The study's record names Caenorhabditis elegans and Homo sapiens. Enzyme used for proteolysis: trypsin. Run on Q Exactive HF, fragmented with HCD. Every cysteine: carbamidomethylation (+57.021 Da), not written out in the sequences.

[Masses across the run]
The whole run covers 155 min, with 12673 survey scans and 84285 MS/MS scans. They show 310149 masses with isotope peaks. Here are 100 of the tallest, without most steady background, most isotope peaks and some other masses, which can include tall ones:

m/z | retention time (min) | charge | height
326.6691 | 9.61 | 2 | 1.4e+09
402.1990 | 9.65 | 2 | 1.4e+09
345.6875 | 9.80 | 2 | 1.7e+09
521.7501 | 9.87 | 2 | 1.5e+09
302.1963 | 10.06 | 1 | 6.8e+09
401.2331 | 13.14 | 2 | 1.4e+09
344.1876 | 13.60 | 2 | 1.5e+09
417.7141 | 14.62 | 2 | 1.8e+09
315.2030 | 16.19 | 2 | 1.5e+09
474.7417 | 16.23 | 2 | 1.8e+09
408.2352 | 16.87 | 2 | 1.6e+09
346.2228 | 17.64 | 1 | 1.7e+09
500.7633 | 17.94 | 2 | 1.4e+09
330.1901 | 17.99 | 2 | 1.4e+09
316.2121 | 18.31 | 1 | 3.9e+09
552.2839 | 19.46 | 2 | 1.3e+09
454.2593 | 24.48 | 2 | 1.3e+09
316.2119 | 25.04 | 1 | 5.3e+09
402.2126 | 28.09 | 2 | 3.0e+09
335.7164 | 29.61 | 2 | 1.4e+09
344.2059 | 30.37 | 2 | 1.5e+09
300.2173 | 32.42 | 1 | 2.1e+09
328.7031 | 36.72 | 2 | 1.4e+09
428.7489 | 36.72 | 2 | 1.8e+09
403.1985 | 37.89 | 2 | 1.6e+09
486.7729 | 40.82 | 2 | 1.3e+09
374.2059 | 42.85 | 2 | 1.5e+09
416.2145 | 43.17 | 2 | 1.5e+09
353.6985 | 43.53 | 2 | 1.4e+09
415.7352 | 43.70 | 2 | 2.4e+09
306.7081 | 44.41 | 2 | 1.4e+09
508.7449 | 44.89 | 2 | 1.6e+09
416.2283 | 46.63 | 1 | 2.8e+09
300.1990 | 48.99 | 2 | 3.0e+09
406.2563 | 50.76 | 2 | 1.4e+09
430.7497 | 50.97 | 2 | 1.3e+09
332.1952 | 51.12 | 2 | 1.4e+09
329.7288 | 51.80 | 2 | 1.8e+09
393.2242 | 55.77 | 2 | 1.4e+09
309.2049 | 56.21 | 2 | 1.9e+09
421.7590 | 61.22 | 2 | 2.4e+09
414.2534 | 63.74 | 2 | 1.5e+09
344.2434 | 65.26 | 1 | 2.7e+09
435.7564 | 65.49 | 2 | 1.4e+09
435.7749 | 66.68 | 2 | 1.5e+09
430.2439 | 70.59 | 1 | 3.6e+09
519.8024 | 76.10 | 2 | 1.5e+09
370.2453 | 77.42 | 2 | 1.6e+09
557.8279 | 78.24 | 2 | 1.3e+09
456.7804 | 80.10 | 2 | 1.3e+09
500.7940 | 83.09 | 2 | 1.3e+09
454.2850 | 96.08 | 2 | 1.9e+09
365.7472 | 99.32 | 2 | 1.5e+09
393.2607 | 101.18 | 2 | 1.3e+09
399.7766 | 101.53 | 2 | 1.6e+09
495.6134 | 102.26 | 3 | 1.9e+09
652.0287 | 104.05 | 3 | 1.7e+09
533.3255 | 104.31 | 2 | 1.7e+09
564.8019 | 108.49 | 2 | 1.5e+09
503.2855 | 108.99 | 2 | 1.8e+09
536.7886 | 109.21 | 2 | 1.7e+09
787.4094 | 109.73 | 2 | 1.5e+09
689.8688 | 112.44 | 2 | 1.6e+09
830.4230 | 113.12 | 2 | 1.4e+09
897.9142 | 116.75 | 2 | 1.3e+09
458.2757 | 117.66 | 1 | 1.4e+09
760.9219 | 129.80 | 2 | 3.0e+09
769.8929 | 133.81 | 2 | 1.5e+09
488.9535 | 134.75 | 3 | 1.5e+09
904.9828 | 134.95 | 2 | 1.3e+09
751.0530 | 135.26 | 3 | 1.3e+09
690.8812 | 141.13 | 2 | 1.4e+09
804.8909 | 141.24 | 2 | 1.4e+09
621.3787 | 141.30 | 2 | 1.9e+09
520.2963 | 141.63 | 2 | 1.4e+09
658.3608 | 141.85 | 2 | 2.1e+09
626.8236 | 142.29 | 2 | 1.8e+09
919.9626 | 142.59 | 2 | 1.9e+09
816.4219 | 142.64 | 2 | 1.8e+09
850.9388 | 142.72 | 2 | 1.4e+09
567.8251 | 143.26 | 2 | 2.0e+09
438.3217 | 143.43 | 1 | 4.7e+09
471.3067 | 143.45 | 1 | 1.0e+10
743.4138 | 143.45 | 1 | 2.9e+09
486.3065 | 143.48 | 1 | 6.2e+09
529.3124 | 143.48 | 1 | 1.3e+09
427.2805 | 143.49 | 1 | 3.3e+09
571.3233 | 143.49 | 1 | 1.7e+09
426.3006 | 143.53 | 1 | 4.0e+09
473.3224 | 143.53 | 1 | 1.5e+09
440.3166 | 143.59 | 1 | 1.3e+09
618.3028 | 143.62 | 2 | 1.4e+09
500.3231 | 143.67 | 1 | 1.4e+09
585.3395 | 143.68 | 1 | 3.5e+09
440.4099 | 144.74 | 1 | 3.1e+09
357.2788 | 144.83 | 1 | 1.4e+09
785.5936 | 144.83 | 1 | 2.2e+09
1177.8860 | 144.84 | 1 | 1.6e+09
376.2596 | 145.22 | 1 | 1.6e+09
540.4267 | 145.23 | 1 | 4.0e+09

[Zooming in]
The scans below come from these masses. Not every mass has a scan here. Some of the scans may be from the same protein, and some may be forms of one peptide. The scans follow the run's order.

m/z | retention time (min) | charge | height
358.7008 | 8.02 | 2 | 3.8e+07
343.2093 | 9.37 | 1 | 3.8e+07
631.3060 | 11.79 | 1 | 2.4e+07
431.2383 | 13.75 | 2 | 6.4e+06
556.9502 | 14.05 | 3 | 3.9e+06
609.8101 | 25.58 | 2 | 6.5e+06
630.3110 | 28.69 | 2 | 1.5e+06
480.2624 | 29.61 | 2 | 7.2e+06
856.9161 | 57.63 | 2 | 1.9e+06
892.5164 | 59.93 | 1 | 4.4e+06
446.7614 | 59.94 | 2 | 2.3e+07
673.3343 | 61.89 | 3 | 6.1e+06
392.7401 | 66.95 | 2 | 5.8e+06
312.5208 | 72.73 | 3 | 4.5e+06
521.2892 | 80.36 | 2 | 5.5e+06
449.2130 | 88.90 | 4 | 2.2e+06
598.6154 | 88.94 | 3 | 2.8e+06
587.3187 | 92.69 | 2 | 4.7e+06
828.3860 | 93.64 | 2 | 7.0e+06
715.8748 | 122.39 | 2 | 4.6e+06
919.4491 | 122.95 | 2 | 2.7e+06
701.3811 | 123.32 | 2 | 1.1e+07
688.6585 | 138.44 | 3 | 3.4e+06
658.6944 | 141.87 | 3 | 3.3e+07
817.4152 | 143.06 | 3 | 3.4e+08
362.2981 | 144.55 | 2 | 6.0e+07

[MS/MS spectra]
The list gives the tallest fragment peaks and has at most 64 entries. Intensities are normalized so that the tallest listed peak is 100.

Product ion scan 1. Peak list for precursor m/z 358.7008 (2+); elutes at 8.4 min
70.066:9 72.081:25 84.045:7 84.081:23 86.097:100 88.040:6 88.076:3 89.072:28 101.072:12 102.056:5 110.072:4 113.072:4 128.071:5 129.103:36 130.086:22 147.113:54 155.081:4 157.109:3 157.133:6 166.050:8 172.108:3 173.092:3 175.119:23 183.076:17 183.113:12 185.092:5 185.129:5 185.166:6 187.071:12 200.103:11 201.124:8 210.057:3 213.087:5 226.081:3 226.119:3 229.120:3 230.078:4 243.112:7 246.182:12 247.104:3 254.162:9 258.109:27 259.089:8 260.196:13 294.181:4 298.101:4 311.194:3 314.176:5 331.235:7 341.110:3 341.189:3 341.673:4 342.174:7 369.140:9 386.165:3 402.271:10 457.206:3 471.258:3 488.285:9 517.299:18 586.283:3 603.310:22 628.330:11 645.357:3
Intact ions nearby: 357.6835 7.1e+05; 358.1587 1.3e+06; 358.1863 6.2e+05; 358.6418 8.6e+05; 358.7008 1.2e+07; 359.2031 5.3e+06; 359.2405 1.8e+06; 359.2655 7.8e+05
ID: DAQAAIK (80%) / another sequence or form (20%)
Source protein: Dauer Up-Regulated (CELE_Y39H10A.1, Q9N3Z1), if the peptide is right
Explained peaks: 86.097 (immonium L/I), 147.113 (y1), 129.103 (y1-18), 84.081 (immonium K-17), 130.086 (y1-17), 260.196 (y2), 187.071 (b2), 101.072 (immonium Q), 402.271 (y4), 369.140 (b4-17), 331.235 (y3), 84.045 (immonium Q-17), 88.040 (a1), 298.101 (b3-17), 457.206 (b5), 386.165 (b4)

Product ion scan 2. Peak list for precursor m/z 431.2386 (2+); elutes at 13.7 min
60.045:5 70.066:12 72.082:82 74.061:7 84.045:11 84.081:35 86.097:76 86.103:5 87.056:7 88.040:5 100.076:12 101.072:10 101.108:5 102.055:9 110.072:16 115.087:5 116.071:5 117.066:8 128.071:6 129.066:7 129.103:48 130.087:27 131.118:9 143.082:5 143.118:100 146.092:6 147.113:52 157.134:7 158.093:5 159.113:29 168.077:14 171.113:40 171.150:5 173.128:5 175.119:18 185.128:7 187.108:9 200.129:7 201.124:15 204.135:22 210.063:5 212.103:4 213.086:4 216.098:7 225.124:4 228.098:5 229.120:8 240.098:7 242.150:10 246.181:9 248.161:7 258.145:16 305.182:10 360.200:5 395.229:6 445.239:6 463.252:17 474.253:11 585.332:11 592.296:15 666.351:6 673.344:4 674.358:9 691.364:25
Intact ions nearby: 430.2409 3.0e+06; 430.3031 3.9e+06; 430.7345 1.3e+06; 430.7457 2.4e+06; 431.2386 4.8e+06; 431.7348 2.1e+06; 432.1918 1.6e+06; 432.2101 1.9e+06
ID: AVVESAGTK (99%)
Source protein: RNA helicase (ddx-27, Q95XM9)
Explained peaks: 143.118 (a2), 72.082 (immonium V), 147.113 (y1), 129.103 (y1-18), 171.113 (b2), 84.081 (immonium K-17), 130.087 (y1-17), 691.364 (y7), 463.252 (y5), 592.296 (y6), 84.045 (immonium E-18), 305.182 (y3), 102.055 (immonium E), 248.161 (y2), 216.098 (SAG internal), 74.061 (immonium T), 445.239 (y5-18), 60.045 (immonium S), 101.108 (immonium K)

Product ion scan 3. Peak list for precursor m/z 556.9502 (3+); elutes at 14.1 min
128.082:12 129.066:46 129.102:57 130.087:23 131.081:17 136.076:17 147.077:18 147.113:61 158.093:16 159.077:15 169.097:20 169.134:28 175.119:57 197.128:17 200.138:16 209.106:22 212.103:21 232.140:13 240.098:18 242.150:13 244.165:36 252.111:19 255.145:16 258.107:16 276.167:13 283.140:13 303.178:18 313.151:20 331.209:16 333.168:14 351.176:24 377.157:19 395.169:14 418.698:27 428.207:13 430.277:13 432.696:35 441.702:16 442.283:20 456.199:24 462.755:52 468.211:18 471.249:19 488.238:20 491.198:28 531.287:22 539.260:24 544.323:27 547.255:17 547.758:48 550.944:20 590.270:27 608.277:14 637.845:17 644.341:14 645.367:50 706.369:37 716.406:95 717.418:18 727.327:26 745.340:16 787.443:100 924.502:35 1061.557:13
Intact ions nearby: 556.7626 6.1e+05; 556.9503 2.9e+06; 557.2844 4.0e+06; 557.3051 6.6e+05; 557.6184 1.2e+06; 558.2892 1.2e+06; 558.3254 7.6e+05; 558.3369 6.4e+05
ID: EQHNVHHAATNVVGR (99%)
Source protein: Delta(5) fatty acid desaturase fat-4 (fat-4, G5EG11)
Explained peaks: 787.443 (y8), 716.406 (y7), 175.119 (y1), 462.755 (y9^2+), 645.367 (y6), 706.369 (y13^2+), 432.696 (b7-18^2+), 924.502 (y9), 491.198 (b4-18), 544.323 (y5), 590.270 (b5-18), 727.327 (b6-18), 351.176 (HNV internal), 531.287 (y10^2+), 488.238 (HNVH internal), 550.944 (parent-18^3+), 471.249 (y13^3+), 377.157 (b3-18), 252.111 (HN internal), 240.098 (b2-18), 468.211 (b8-18^2+), 637.845 (y12^2+), 745.340 (b6), 441.702 (b7^2+), 331.209 (y3), 258.107 (b2), 158.093 (y1-17), 608.277 (b5), 395.169 (b3), 1061.557 (y10), 232.140 (y2), 430.277 (y4)

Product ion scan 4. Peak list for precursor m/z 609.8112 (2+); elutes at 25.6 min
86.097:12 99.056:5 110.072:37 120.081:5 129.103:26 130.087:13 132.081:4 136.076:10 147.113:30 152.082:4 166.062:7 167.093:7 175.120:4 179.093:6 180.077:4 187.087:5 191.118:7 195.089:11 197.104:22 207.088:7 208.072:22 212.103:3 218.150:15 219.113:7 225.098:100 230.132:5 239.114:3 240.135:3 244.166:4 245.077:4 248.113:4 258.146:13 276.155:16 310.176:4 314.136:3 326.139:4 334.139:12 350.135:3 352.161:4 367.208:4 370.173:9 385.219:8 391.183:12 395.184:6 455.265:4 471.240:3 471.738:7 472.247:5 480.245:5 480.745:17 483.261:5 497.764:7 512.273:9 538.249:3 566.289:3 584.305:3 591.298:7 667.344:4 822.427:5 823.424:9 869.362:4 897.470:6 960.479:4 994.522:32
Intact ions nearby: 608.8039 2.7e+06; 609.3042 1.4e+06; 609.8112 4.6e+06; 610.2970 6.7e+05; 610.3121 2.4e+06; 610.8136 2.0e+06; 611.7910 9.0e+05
ID: SHPGGSAITTYK (99%)
Source protein: Delta(5) fatty acid desaturase fat-4 (fat-4, G5EG11)
Explained peaks: 225.098 (b2), 110.072 (immonium H), 994.522 (y10), 147.113 (y1), 129.103 (y1-18), 197.104 (a2), 130.087 (y1-17), 86.097 (immonium L/I), 136.076 (immonium Y), 512.273 (y4), 370.173 (PGGSA internal), 823.424 (y8-17), 497.764 (y10^2+), 207.088 (b2-18), 897.470 (y9), 310.176 (y2), 212.103 (PGG internal), 566.289 (y11^2+)

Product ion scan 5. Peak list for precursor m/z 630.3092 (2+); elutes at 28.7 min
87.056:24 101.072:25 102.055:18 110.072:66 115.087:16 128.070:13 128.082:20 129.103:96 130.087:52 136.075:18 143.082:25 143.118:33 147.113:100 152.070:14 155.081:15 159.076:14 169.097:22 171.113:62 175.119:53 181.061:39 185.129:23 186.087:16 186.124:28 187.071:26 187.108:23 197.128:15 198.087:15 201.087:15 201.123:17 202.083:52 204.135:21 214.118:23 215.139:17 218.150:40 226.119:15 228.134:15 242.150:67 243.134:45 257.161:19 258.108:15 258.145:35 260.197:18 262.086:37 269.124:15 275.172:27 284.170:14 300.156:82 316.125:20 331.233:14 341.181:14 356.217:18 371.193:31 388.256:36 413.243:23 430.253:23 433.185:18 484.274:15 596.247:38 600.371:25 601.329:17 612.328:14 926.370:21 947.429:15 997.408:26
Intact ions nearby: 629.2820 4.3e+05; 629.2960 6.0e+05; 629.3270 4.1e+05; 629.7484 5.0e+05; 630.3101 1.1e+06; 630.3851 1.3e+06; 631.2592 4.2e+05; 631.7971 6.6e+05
ID: VAAAADCPNSVGK (99%)
Source protein: DeHydrogenases, Short chain (CELE_R119.3, O61709)
Explained peaks: 147.113 (y1), 129.103 (y1-18), 242.150 (b3), 171.113 (b2), 130.087 (y1-17), 143.118 (a2), 186.124 (y2-18), 87.056 (immonium N), 214.118 (AAA internal), 187.108 (y2-17), 204.135 (y2), 601.329 (y6), 258.108 (AAD internal), 947.429 (y9)

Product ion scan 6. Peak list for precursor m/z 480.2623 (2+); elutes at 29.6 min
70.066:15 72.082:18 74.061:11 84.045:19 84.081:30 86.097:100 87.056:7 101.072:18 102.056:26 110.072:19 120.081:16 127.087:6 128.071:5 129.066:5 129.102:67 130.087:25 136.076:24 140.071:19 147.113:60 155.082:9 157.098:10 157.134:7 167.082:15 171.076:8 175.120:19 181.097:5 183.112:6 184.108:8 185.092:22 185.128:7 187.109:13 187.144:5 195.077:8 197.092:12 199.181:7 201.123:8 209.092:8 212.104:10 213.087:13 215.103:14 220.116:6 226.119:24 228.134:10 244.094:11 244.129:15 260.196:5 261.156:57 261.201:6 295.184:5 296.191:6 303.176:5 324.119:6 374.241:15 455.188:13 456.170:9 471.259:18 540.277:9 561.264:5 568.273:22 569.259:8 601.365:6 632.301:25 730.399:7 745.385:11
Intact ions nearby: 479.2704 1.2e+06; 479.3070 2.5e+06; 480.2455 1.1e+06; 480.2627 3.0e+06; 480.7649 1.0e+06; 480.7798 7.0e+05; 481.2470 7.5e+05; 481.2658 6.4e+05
ID: QTENLINK (99%)
Source protein: D-3-phosphoglycerate dehydrogenase (phdh-1, O17626)
Explained peaks: 86.097 (immonium L/I), 129.102 (y1-18), 147.113 (y1), 261.156 (y2), 84.081 (immonium K-17), 102.056 (immonium E), 130.087 (y1-17), 568.273 (b5-18), 84.045 (immonium E-18), 471.259 (parent-18^2+), 101.072 (a1), 374.241 (y3), 244.129 (y2-17), 455.188 (b4-18), 213.087 (b2-17), 74.061 (immonium T), 212.104 (b2-18), 456.170 (b4-17), 569.259 (b5-17), 730.399 (y6), 87.056 (immonium N), 601.365 (y5)

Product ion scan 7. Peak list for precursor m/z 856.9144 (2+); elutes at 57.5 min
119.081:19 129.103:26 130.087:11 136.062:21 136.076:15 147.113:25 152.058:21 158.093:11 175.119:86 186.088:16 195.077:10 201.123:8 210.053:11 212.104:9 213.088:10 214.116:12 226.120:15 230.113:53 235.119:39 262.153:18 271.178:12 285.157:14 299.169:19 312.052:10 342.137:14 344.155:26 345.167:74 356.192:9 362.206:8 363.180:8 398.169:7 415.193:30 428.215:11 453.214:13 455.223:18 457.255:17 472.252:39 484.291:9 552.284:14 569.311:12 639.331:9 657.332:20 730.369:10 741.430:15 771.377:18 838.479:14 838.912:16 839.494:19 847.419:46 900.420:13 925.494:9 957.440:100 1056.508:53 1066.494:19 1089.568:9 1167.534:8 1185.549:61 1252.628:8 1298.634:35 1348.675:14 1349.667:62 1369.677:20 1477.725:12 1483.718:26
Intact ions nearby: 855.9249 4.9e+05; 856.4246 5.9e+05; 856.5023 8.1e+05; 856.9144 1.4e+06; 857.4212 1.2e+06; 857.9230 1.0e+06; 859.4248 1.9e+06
ID: TQNALEVGENGGAPAER (99%)
Source protein: RNA helicase (ddx-27, Q95XM9)
Explained peaks: 957.440 (y10), 175.119 (y1), 1185.549 (y12), 230.113 (b2), 1056.508 (b10), 472.252 (y4), 1298.634 (y13), 415.193 (b4), 344.155 (b3), 1483.718 (y15), 1369.677 (y14), 299.169 (NAL internal), 455.223 (y4-17), 771.377 (y8), 186.088 (NA internal), 226.120 (GAP internal), 900.420 (y9), 428.215 (NALE internal), 158.093 (y1-17), 213.088 (b2-17), 212.104 (b2-18), 639.331 (y7-18), 1167.534 (y12-18), 398.169 (b4-17)

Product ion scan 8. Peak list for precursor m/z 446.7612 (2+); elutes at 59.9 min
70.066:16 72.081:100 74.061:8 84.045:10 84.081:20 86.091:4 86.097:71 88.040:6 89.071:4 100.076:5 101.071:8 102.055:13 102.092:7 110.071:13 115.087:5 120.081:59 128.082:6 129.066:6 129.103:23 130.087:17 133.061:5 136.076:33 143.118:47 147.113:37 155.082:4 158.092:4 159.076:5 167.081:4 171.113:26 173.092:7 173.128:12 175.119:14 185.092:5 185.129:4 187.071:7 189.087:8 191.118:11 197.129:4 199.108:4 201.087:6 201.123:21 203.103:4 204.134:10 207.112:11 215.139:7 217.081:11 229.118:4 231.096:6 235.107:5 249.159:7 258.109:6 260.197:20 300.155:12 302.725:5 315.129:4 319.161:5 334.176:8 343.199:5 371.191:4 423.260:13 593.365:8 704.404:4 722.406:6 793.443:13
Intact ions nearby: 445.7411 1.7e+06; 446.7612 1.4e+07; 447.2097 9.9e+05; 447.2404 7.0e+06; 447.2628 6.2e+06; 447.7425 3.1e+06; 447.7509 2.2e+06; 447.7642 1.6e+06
ID: VAEGIYIK (99%)
Source protein: MIR domain-containing protein (CELE_R12E2.13, O61793)
Explained peaks: 72.081 (immonium V), 86.097 (immonium L/I), 143.118 (a2), 147.113 (y1), 136.076 (immonium Y), 171.113 (b2), 129.103 (y1-18), 260.197 (y2), 84.081 (immonium K-17), 130.087 (y1-17), 102.055 (immonium E), 793.443 (y7), 423.260 (y3), 300.155 (b3), 84.045 (immonium E-18), 593.365 (y5), 334.176 (GIY internal), 187.071 (EG internal), 173.092 (AE-28 internal), 722.406 (y6), 201.087 (AE internal), 258.109 (AEG internal), 159.076 (EG-28 internal), 371.191 (AEGI internal), 704.404 (y6-18)

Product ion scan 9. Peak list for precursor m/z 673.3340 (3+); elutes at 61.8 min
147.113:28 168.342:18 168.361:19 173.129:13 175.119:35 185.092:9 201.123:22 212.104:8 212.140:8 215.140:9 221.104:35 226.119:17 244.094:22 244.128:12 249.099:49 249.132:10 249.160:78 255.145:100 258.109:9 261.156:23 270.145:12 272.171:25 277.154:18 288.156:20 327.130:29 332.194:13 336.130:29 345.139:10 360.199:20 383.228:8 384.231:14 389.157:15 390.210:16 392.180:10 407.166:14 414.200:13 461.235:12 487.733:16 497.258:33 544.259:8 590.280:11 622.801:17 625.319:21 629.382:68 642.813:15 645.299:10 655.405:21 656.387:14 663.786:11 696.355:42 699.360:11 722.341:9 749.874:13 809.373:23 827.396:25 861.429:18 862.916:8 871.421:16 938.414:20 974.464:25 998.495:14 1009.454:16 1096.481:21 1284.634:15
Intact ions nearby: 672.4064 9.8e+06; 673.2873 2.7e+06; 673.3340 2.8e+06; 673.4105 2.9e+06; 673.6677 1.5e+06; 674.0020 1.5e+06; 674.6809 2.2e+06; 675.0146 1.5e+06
ID: LYDQTLGTQHGTIEEANK (99%)
Source protein: Small ribosomal subunit protein mS26 (mrps-26, Q95QS3)
Explained peaks: 249.160 (a2), 327.130 (DQT-18 internal), 147.113 (y1), 261.156 (y2), 277.154 (b2), 861.429 (y8), 871.421 (y16^2+), 1284.634 (y12), 642.813 (y12^2+), 998.495 (y9), 332.194 (y3), 749.874 (y14^2+), 244.128 (y2-17), 461.235 (y4), 699.360 (y13^2+), 590.280 (y5), 345.139 (DQT internal), 392.180 (b3), 862.916 (y16-17^2+)

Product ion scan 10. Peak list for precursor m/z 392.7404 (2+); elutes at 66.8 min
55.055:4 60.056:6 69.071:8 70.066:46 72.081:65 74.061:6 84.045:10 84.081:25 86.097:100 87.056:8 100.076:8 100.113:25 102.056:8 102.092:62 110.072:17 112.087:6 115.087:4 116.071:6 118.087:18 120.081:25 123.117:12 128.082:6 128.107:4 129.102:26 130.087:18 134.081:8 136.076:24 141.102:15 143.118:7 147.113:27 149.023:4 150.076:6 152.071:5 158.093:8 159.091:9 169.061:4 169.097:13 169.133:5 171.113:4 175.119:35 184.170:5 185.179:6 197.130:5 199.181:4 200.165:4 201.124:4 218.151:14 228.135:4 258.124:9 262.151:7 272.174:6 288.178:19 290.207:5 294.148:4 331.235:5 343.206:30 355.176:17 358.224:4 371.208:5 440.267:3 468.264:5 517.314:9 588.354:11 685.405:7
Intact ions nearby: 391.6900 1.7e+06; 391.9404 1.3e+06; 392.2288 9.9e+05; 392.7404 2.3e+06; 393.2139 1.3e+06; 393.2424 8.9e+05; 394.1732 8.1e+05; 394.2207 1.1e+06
ID: VPAWIAK (99%)
Source protein: Long chain fatty acid elongase 6 (elo-6, Q20303)
Explained peaks: 86.097 (immonium L/I), 72.081 (immonium V), 70.066 (immonium P), 343.206 (y6^2+), 147.113 (y1), 129.102 (y1-18), 84.081 (immonium K-17), 130.087 (y1-17), 355.176 (PAW internal), 218.151 (y2), 588.354 (y5), 159.091 (immonium W), 517.314 (y4), 685.405 (y6), 169.133 (a2), 331.235 (y3), 468.264 (PAWI internal), 371.208 (AWI internal), 197.130 (b2), 201.124 (y2-17)

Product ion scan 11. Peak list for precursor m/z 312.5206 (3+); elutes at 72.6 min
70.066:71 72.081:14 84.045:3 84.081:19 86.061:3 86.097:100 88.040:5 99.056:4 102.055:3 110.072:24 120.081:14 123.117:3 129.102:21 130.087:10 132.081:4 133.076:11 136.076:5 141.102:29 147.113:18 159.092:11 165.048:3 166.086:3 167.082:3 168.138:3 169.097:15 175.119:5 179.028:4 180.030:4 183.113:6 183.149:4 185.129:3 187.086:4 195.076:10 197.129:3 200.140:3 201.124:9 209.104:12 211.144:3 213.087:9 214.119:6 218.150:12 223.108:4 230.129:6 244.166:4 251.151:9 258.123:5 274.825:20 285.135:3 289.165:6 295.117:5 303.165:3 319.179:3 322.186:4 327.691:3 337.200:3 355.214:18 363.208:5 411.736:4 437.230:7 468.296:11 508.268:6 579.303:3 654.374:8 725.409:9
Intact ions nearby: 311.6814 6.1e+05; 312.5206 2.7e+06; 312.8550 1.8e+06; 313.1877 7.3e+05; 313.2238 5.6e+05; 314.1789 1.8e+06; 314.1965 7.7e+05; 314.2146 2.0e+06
ID: LPAWLHAK (99%)
Source protein: Large ribosomal subunit protein mL38 (mrpl-38, Q9BL86)
Explained peaks: 86.097 (immonium L/I), 70.066 (immonium P), 141.102 (PA-28 internal), 110.072 (immonium H), 129.102 (y1-18), 274.825 (y7^3+), 84.081 (immonium K-17), 147.113 (y1), 355.214 (y3), 169.097 (PA internal), 209.104 (HA internal), 218.150 (y2), 159.092 (immonium W), 468.296 (y4), 130.087 (y1-17), 725.409 (y6), 201.124 (y2-17), 251.151 (LH internal), 654.374 (y5), 437.230 (WLH internal), 508.268 (AWLH internal), 230.129 (AW-28 internal), 258.123 (AW internal), 363.208 (y6^2+), 322.186 (LHA internal), 183.149 (a2), 411.736 (y7^2+), 327.691 (y5^2+), 319.179 (y5-17^2+), 200.140 (y2-18), 337.200 (y3-18), 211.144 (b2)

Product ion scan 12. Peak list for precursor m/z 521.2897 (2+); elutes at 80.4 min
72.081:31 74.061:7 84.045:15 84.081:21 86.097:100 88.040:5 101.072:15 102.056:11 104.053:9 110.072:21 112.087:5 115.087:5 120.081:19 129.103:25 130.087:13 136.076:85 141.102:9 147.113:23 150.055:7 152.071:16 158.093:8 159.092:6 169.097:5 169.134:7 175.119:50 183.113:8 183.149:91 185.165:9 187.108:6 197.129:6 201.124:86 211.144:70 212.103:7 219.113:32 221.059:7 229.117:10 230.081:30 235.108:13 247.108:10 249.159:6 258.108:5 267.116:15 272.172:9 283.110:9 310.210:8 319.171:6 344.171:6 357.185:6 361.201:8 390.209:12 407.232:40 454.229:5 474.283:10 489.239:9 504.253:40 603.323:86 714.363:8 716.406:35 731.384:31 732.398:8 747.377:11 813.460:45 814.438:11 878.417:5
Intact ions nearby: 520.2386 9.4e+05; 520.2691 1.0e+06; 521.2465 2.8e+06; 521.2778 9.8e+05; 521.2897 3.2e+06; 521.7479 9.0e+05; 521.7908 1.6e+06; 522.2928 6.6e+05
ID: DIPLVNAGSR (99%)
Source protein: RNA helicase (ddx-27, Q95XM9)
Explained peaks: 86.097 (immonium L/I), 183.149 (IP-28 internal), 201.124 (a2), 603.323 (y6), 211.144 (IP internal), 175.119 (y1), 813.460 (y8), 504.253 (y5), 407.232 (y8^2+), 716.406 (y7), 72.081 (immonium V), 390.209 (y4), 229.117 (b2), 158.093 (y1-17), 310.210 (PLV internal), 319.171 (y3), 112.087 (immonium R-17), 88.040 (a1)

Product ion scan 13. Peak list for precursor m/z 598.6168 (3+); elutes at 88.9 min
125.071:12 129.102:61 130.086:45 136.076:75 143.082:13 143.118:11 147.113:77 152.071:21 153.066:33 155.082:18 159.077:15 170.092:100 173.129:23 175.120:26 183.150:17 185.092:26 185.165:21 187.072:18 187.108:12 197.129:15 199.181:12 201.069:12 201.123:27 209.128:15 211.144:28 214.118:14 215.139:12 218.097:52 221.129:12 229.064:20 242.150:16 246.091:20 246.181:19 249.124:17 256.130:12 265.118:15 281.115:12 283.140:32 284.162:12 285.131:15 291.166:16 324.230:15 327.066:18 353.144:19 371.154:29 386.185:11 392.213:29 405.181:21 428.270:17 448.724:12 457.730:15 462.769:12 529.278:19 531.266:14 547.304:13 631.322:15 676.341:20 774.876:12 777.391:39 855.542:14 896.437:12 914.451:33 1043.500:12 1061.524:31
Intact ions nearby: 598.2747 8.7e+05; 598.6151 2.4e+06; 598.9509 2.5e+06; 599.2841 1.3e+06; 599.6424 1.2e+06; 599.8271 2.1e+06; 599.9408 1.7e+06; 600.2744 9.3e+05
ID: NMDATTVFHTFHTGSK (99%)
Source protein: Delta(5) fatty acid desaturase fat-4 (fat-4, G5EG11)
Explained peaks: 147.113 (y1), 129.102 (y1-18), 218.097 (a2), 130.086 (y1-17), 777.391 (y7), 914.451 (y8), 1061.524 (y9), 392.213 (y4), 229.064 (b2-17), 676.341 (y6), 246.091 (b2), 529.278 (y5), 291.166 (y3), 631.322 (y11^2+), 457.730 (y8^2+), 531.266 (y9^2+), 256.130 (y5-18^2+), 896.437 (y8-18), 1043.500 (y9-18), 774.876 (y14^2+), 448.724 (y8-18^2+), 386.185 (FHT internal)

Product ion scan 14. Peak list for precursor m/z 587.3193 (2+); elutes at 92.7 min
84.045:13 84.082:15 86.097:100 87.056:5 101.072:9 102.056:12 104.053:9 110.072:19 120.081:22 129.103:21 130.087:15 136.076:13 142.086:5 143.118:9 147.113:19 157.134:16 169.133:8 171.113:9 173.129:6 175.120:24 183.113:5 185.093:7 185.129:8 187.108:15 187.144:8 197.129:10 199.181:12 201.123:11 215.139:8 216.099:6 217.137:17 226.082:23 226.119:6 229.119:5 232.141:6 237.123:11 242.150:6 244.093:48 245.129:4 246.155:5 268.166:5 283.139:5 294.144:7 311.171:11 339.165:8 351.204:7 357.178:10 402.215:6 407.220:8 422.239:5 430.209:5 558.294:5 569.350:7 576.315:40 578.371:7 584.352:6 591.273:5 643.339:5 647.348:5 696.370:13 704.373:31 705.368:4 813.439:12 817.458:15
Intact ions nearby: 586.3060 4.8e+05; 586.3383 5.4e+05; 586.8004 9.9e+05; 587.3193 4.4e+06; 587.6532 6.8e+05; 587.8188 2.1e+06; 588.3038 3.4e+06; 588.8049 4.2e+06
ID: ENILGAPGAGFK (99%)
Source protein: a variant or close relative of Probable medium-chain specific acyl-CoA dehydrogenase 10, mitochondrial (acdh-10, Q22347)
Explained peaks: 86.097 (immonium L/I), 244.093 (b2), 576.315 (y6), 704.373 (y8), 226.082 (b2-18), 120.081 (immonium F), 129.103 (y1-18), 147.113 (y1), 130.087 (y1-17), 817.458 (y9), 84.082 (immonium K-17), 84.045 (immonium E-18), 102.056 (a1), 357.178 (b3), 171.113 (LG internal), 143.118 (LG-28 internal), 339.165 (b3-18), 351.204 (y3), 242.150 (LGA internal), 226.119 (GAP internal), 216.099 (a2), 422.239 (y4), 647.348 (y7), 430.209 (PGAGF internal), 87.056 (immonium N), 283.139 (GAPG internal)

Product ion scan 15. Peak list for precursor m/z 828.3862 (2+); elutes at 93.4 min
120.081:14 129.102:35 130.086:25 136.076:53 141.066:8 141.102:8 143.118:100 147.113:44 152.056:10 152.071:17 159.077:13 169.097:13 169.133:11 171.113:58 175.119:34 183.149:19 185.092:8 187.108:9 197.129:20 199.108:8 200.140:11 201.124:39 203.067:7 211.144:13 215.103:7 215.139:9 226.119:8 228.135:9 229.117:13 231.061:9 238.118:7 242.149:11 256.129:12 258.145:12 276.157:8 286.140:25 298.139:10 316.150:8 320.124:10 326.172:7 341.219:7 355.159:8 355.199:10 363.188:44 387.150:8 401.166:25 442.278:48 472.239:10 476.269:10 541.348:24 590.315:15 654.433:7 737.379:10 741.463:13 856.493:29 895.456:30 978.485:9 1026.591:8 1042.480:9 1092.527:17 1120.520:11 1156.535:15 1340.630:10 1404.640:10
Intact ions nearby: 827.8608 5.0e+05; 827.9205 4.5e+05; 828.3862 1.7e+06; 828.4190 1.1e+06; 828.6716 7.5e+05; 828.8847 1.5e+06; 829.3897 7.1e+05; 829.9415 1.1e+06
ID: GIDDVNM[Oxidation]GTFNISEK (99%)
Source protein: Delta(5) fatty acid desaturase fat-4 (fat-4, G5EG11)
Explained peaks: 143.118 (a2), 171.113 (b2), 147.113 (y1), 363.188 (y3), 129.102 (y1-18), 895.456 (y8), 401.166 (b4), 130.086 (y1-17), 286.140 (b3), 1092.527 (y10-64), 1156.535 (y10), 590.315 (y5), 120.081 (immonium F), 258.145 (a3), 737.379 (y6), 476.269 (y4), 978.485 (y9-64), 1042.480 (y9), 276.157 (y2)

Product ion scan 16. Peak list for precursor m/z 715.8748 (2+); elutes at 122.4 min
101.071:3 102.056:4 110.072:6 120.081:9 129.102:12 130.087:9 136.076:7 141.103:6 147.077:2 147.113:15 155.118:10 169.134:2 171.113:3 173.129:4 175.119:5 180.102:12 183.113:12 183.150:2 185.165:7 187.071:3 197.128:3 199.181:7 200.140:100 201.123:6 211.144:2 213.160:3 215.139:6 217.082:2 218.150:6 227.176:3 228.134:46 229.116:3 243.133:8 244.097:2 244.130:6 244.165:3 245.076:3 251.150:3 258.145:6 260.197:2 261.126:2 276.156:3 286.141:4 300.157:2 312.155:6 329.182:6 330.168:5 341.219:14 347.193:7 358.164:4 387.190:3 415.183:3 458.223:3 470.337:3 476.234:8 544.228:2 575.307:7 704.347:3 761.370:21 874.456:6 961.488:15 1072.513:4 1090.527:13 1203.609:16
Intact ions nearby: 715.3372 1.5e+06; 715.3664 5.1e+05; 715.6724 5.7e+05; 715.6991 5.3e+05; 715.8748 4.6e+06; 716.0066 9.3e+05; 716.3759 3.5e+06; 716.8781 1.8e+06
ID: NILESIGEVEEAK (99%)
Source protein: Ig-like domain-containing protein (mrps-27, G5ECC9)
Explained peaks: 200.140 (a2), 228.134 (b2), 761.370 (y7), 1203.609 (y11), 147.113 (y1), 961.488 (y9), 341.219 (b3), 1090.527 (y10), 129.102 (y1-18), 130.087 (y1-17), 243.133 (LE internal), 476.234 (y4), 575.307 (y5), 199.181 (IL-28 internal), 347.193 (y3), 258.145 (SIG internal), 218.150 (y2), 215.139 (LE-28 internal), 201.123 (y2-17), 874.456 (y8), 329.182 (y3-18), 330.168 (y3-17), 286.141 (GEV internal), 102.056 (immonium E), 358.164 (EVE internal), 1072.513 (y10-18), 704.347 (y6), 415.183 (GEVE internal), 187.071 (GE internal), 458.223 (y4-18), 387.190 (ESIG internal), 227.176 (IL internal), 171.113 (IG internal), 300.157 (IGE internal), 217.082 (ES internal)

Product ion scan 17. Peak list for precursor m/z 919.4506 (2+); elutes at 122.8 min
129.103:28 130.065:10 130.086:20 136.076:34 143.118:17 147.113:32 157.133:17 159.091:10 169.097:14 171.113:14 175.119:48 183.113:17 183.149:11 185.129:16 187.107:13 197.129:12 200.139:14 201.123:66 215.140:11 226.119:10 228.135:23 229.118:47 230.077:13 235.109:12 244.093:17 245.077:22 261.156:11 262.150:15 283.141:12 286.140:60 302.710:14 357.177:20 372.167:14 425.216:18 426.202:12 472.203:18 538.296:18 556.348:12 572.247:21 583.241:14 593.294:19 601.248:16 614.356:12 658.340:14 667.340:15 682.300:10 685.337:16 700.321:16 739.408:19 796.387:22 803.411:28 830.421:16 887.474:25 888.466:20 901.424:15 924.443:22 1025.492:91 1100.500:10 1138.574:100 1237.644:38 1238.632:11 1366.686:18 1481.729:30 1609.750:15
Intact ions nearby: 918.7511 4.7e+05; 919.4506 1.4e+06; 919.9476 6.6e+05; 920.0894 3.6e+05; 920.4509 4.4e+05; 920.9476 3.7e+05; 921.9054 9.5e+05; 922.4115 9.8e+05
ID: DLGADEVITQEELYSR (99%)
Source protein: Enoyl-[acyl-carrier-protein] reductase, mitochondrial (W09H1.5, O45903)
Explained peaks: 1138.574 (y9), 1025.492 (y8), 201.123 (a2), 286.140 (b3), 175.119 (y1), 229.118 (b2), 1237.644 (y10), 136.076 (immonium Y), 1481.729 (y12), 245.077 (DE internal), 924.443 (y7), 796.387 (y6), 357.177 (b4), 472.203 (b5), 425.216 (y3), 538.296 (y4), 1366.686 (y11), 244.093 (GAD internal), 143.118 (LG-28 internal), 601.248 (b6), 700.321 (b7), 262.150 (y2), 667.340 (y5), 583.241 (b6-18), 171.113 (LG internal), 197.129 (IT-18 internal), 215.140 (IT internal), 682.300 (b7-18)
Probably co-isolated: AYHEALSVNDITNSCFEPANQM[Oxidation]VK (3+), giving 147.113 (y1), 235.109 (b2), 372.167 (b3), 572.247 (b5), 803.411 (y7), 1100.500 (b10)

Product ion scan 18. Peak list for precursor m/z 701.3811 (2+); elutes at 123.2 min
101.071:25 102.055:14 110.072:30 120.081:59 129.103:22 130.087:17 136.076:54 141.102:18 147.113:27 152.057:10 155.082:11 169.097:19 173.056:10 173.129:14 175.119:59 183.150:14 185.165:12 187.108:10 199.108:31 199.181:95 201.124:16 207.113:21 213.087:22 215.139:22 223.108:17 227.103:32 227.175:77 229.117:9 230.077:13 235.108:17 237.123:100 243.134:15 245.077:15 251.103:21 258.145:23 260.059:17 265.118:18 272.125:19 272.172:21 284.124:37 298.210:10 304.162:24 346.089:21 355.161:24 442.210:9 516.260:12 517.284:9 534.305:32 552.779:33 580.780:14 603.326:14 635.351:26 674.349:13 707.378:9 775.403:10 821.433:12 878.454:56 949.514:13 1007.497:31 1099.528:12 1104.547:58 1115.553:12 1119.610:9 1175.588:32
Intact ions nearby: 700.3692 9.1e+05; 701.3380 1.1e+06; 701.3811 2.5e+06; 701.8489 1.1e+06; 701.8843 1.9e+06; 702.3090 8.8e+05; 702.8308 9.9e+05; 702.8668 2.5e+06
ID: IIAPEGWTPYVR (99%)
Source protein: C-type lectin domain-containing protein (clec-123, Q9TYL0)
Explained peaks: 199.181 (a2), 227.175 (b2), 175.119 (y1), 1104.547 (y9), 878.454 (y7), 136.076 (immonium Y), 284.124 (PEG internal), 552.779 (y9^2+), 1175.588 (y10), 534.305 (y4), 1007.497 (y8), 635.351 (y5), 355.161 (APEG internal), 102.055 (immonium E), 821.433 (y6), 298.210 (b3), 442.210 (GWTP internal)

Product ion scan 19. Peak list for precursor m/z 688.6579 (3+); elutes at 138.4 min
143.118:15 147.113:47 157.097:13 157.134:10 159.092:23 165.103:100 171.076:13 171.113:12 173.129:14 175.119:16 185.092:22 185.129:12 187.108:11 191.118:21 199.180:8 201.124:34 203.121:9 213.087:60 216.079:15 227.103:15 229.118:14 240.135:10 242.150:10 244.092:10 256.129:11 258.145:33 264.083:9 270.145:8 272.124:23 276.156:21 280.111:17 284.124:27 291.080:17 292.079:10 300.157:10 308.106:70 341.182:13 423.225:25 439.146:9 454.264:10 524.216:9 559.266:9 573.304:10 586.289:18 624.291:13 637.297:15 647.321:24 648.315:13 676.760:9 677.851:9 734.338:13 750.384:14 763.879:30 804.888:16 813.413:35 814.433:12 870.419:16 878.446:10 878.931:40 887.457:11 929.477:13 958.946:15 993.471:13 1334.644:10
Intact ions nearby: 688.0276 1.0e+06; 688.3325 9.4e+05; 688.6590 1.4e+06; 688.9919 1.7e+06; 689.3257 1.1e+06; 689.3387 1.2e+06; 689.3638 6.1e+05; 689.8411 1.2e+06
ID: FCMVGDRPVDLSTYFEK (99%)
Source protein: K+/Cl-Cotransporter (kcc-2, H2KZC3)
Explained peaks: 308.106 (b2), 147.113 (y1), 878.931 (y15^2+), 813.413 (y14^2+), 258.145 (y2-18), 763.879 (y13^2+), 423.225 (y3), 276.156 (y2), 586.289 (y4), 280.111 (a2), 870.419 (y7-17), 637.297 (b11-17^2+), 958.946 (y16^2+), 887.457 (y7), 439.146 (b3), 677.851 (y11^2+)
Probably co-isolated: GVDLDQLLDM[Oxidation]SR (2+), giving 157.097 (b2), 175.119 (y1), 272.124 (b3), 524.216 (y4), 750.384 (y6), 878.446 (y7), 993.471 (y8)

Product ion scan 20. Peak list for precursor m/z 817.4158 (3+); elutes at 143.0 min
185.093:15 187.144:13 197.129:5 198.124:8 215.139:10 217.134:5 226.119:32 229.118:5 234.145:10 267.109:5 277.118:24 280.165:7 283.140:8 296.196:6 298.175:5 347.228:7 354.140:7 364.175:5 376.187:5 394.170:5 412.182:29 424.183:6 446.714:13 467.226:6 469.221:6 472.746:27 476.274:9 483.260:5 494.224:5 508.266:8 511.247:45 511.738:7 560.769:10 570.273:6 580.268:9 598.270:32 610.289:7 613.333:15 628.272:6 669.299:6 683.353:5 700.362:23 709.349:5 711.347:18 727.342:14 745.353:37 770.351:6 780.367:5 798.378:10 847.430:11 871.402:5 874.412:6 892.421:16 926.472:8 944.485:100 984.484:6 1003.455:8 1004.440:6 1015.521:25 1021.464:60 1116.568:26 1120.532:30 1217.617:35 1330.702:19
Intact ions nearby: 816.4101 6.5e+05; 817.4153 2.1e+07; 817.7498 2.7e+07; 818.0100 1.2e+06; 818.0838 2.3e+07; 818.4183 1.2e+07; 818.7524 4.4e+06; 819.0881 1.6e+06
ID: PQGEVSFFEVLTTAPFSHELSK (99%)
Source protein: Long chain fatty acid elongase 6 (elo-6, Q20303)
Explained peaks: 944.485 (y8), 1021.464 (b9), 511.247 (b5), 745.353 (b7), 1217.617 (y11), 226.119 (b2), 1120.532 (b10), 412.182 (b4), 472.746 (y8^2+), 1116.568 (y10), 1015.521 (y9), 277.118 (FE internal), 700.362 (y6), 1330.702 (y12), 711.347 (PFSHEL internal), 892.421 (b8), 613.333 (y5), 727.342 (b7-18), 187.144 (LT-28 internal), 847.430 (y7), 234.145 (y2), 215.139 (LT internal), 476.274 (y4), 580.268 (b6-18), 508.266 (y9^2+), 283.140 (b3), 198.124 (a2), 926.472 (y8-18), 1003.455 (b9-18), 354.140 (SHE internal), 347.228 (y3), 1004.440 (b9-17), 469.221 (PFSH internal), 874.412 (b8-18), 467.226 (SHEL internal), 376.187 (FEV internal), 483.260 (a5), 267.109 (HE internal), 197.129 (LT-18 internal), 394.170 (b4-18), 494.224 (b5-17), 229.118 (EV internal)

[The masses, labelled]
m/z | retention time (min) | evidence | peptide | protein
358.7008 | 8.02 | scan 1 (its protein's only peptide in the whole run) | DAQAAIK (uncertain) | Dauer Up-Regulated (Q9N3Z1), if the peptide is right (rests on one peptide)
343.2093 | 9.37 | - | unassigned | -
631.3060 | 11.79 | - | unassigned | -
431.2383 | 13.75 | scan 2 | AVVESAGTK | ddx-27
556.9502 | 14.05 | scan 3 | EQHNVHHAATNVVGR | fat-4
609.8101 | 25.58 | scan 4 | SHPGGSAITTYK | fat-4
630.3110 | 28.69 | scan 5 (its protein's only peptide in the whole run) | VAAAADCPNSVGK | DeHydrogenases, Short chain (O61709) (rests on one peptide)
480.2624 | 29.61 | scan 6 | QTENLINK | phdh-1
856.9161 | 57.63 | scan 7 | TQNALEVGENGGAPAER | ddx-27
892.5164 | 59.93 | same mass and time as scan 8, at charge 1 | VAEGIYIK | MIR domain-containing protein (O61793)
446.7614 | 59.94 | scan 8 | VAEGIYIK | MIR domain-containing protein (O61793)
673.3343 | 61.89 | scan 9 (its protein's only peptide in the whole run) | LYDQTLGTQHGTIEEANK | mrps-26 (rests on one peptide)
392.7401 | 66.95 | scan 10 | VPAWIAK | elo-6
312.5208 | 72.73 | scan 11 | LPAWLHAK | mrpl-38
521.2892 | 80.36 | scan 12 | DIPLVNAGSR | ddx-27
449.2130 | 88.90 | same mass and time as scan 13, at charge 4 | NMDATTVFHTFHTGSK | fat-4
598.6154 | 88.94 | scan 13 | NMDATTVFHTFHTGSK | fat-4
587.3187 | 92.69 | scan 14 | ENILGAPGAGFK | a variant or close relative of acdh-10
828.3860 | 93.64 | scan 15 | GIDDVNM[Oxidation]GTFNISEK | fat-4
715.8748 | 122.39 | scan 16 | NILESIGEVEEAK | mrps-27
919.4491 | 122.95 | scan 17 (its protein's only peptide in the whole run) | DLGADEVITQEELYSR | W09H1.5 (rests on one peptide)
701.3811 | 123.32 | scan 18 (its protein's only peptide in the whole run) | IIAPEGWTPYVR | clec-123 (rests on one peptide)
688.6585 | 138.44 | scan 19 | FCMVGDRPVDLSTYFEK | kcc-2
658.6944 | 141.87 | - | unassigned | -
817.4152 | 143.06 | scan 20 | PQGEVSFFEVLTTAPFSHELSK | elo-6
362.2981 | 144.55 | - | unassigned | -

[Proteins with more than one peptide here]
- Scans 2, 7 and 12: 3 peptides of RNA helicase (ddx-27, Q95XM9). These scans cover residues 564-580, 645-653 and 675-684 of its 739 residues.
- Scans 3, 4, 13 and 15: 4 peptides of Delta(5) fatty acid desaturase fat-4 (fat-4, G5EG11). These scans cover residues 29-56, 86-100 and 206-220 of its 447 residues.
- Scans 10 and 20: 2 peptides of Long chain fatty acid elongase 6 (elo-6, Q20303). These scans cover residues 2-23 and 190-196 of its 274 residues.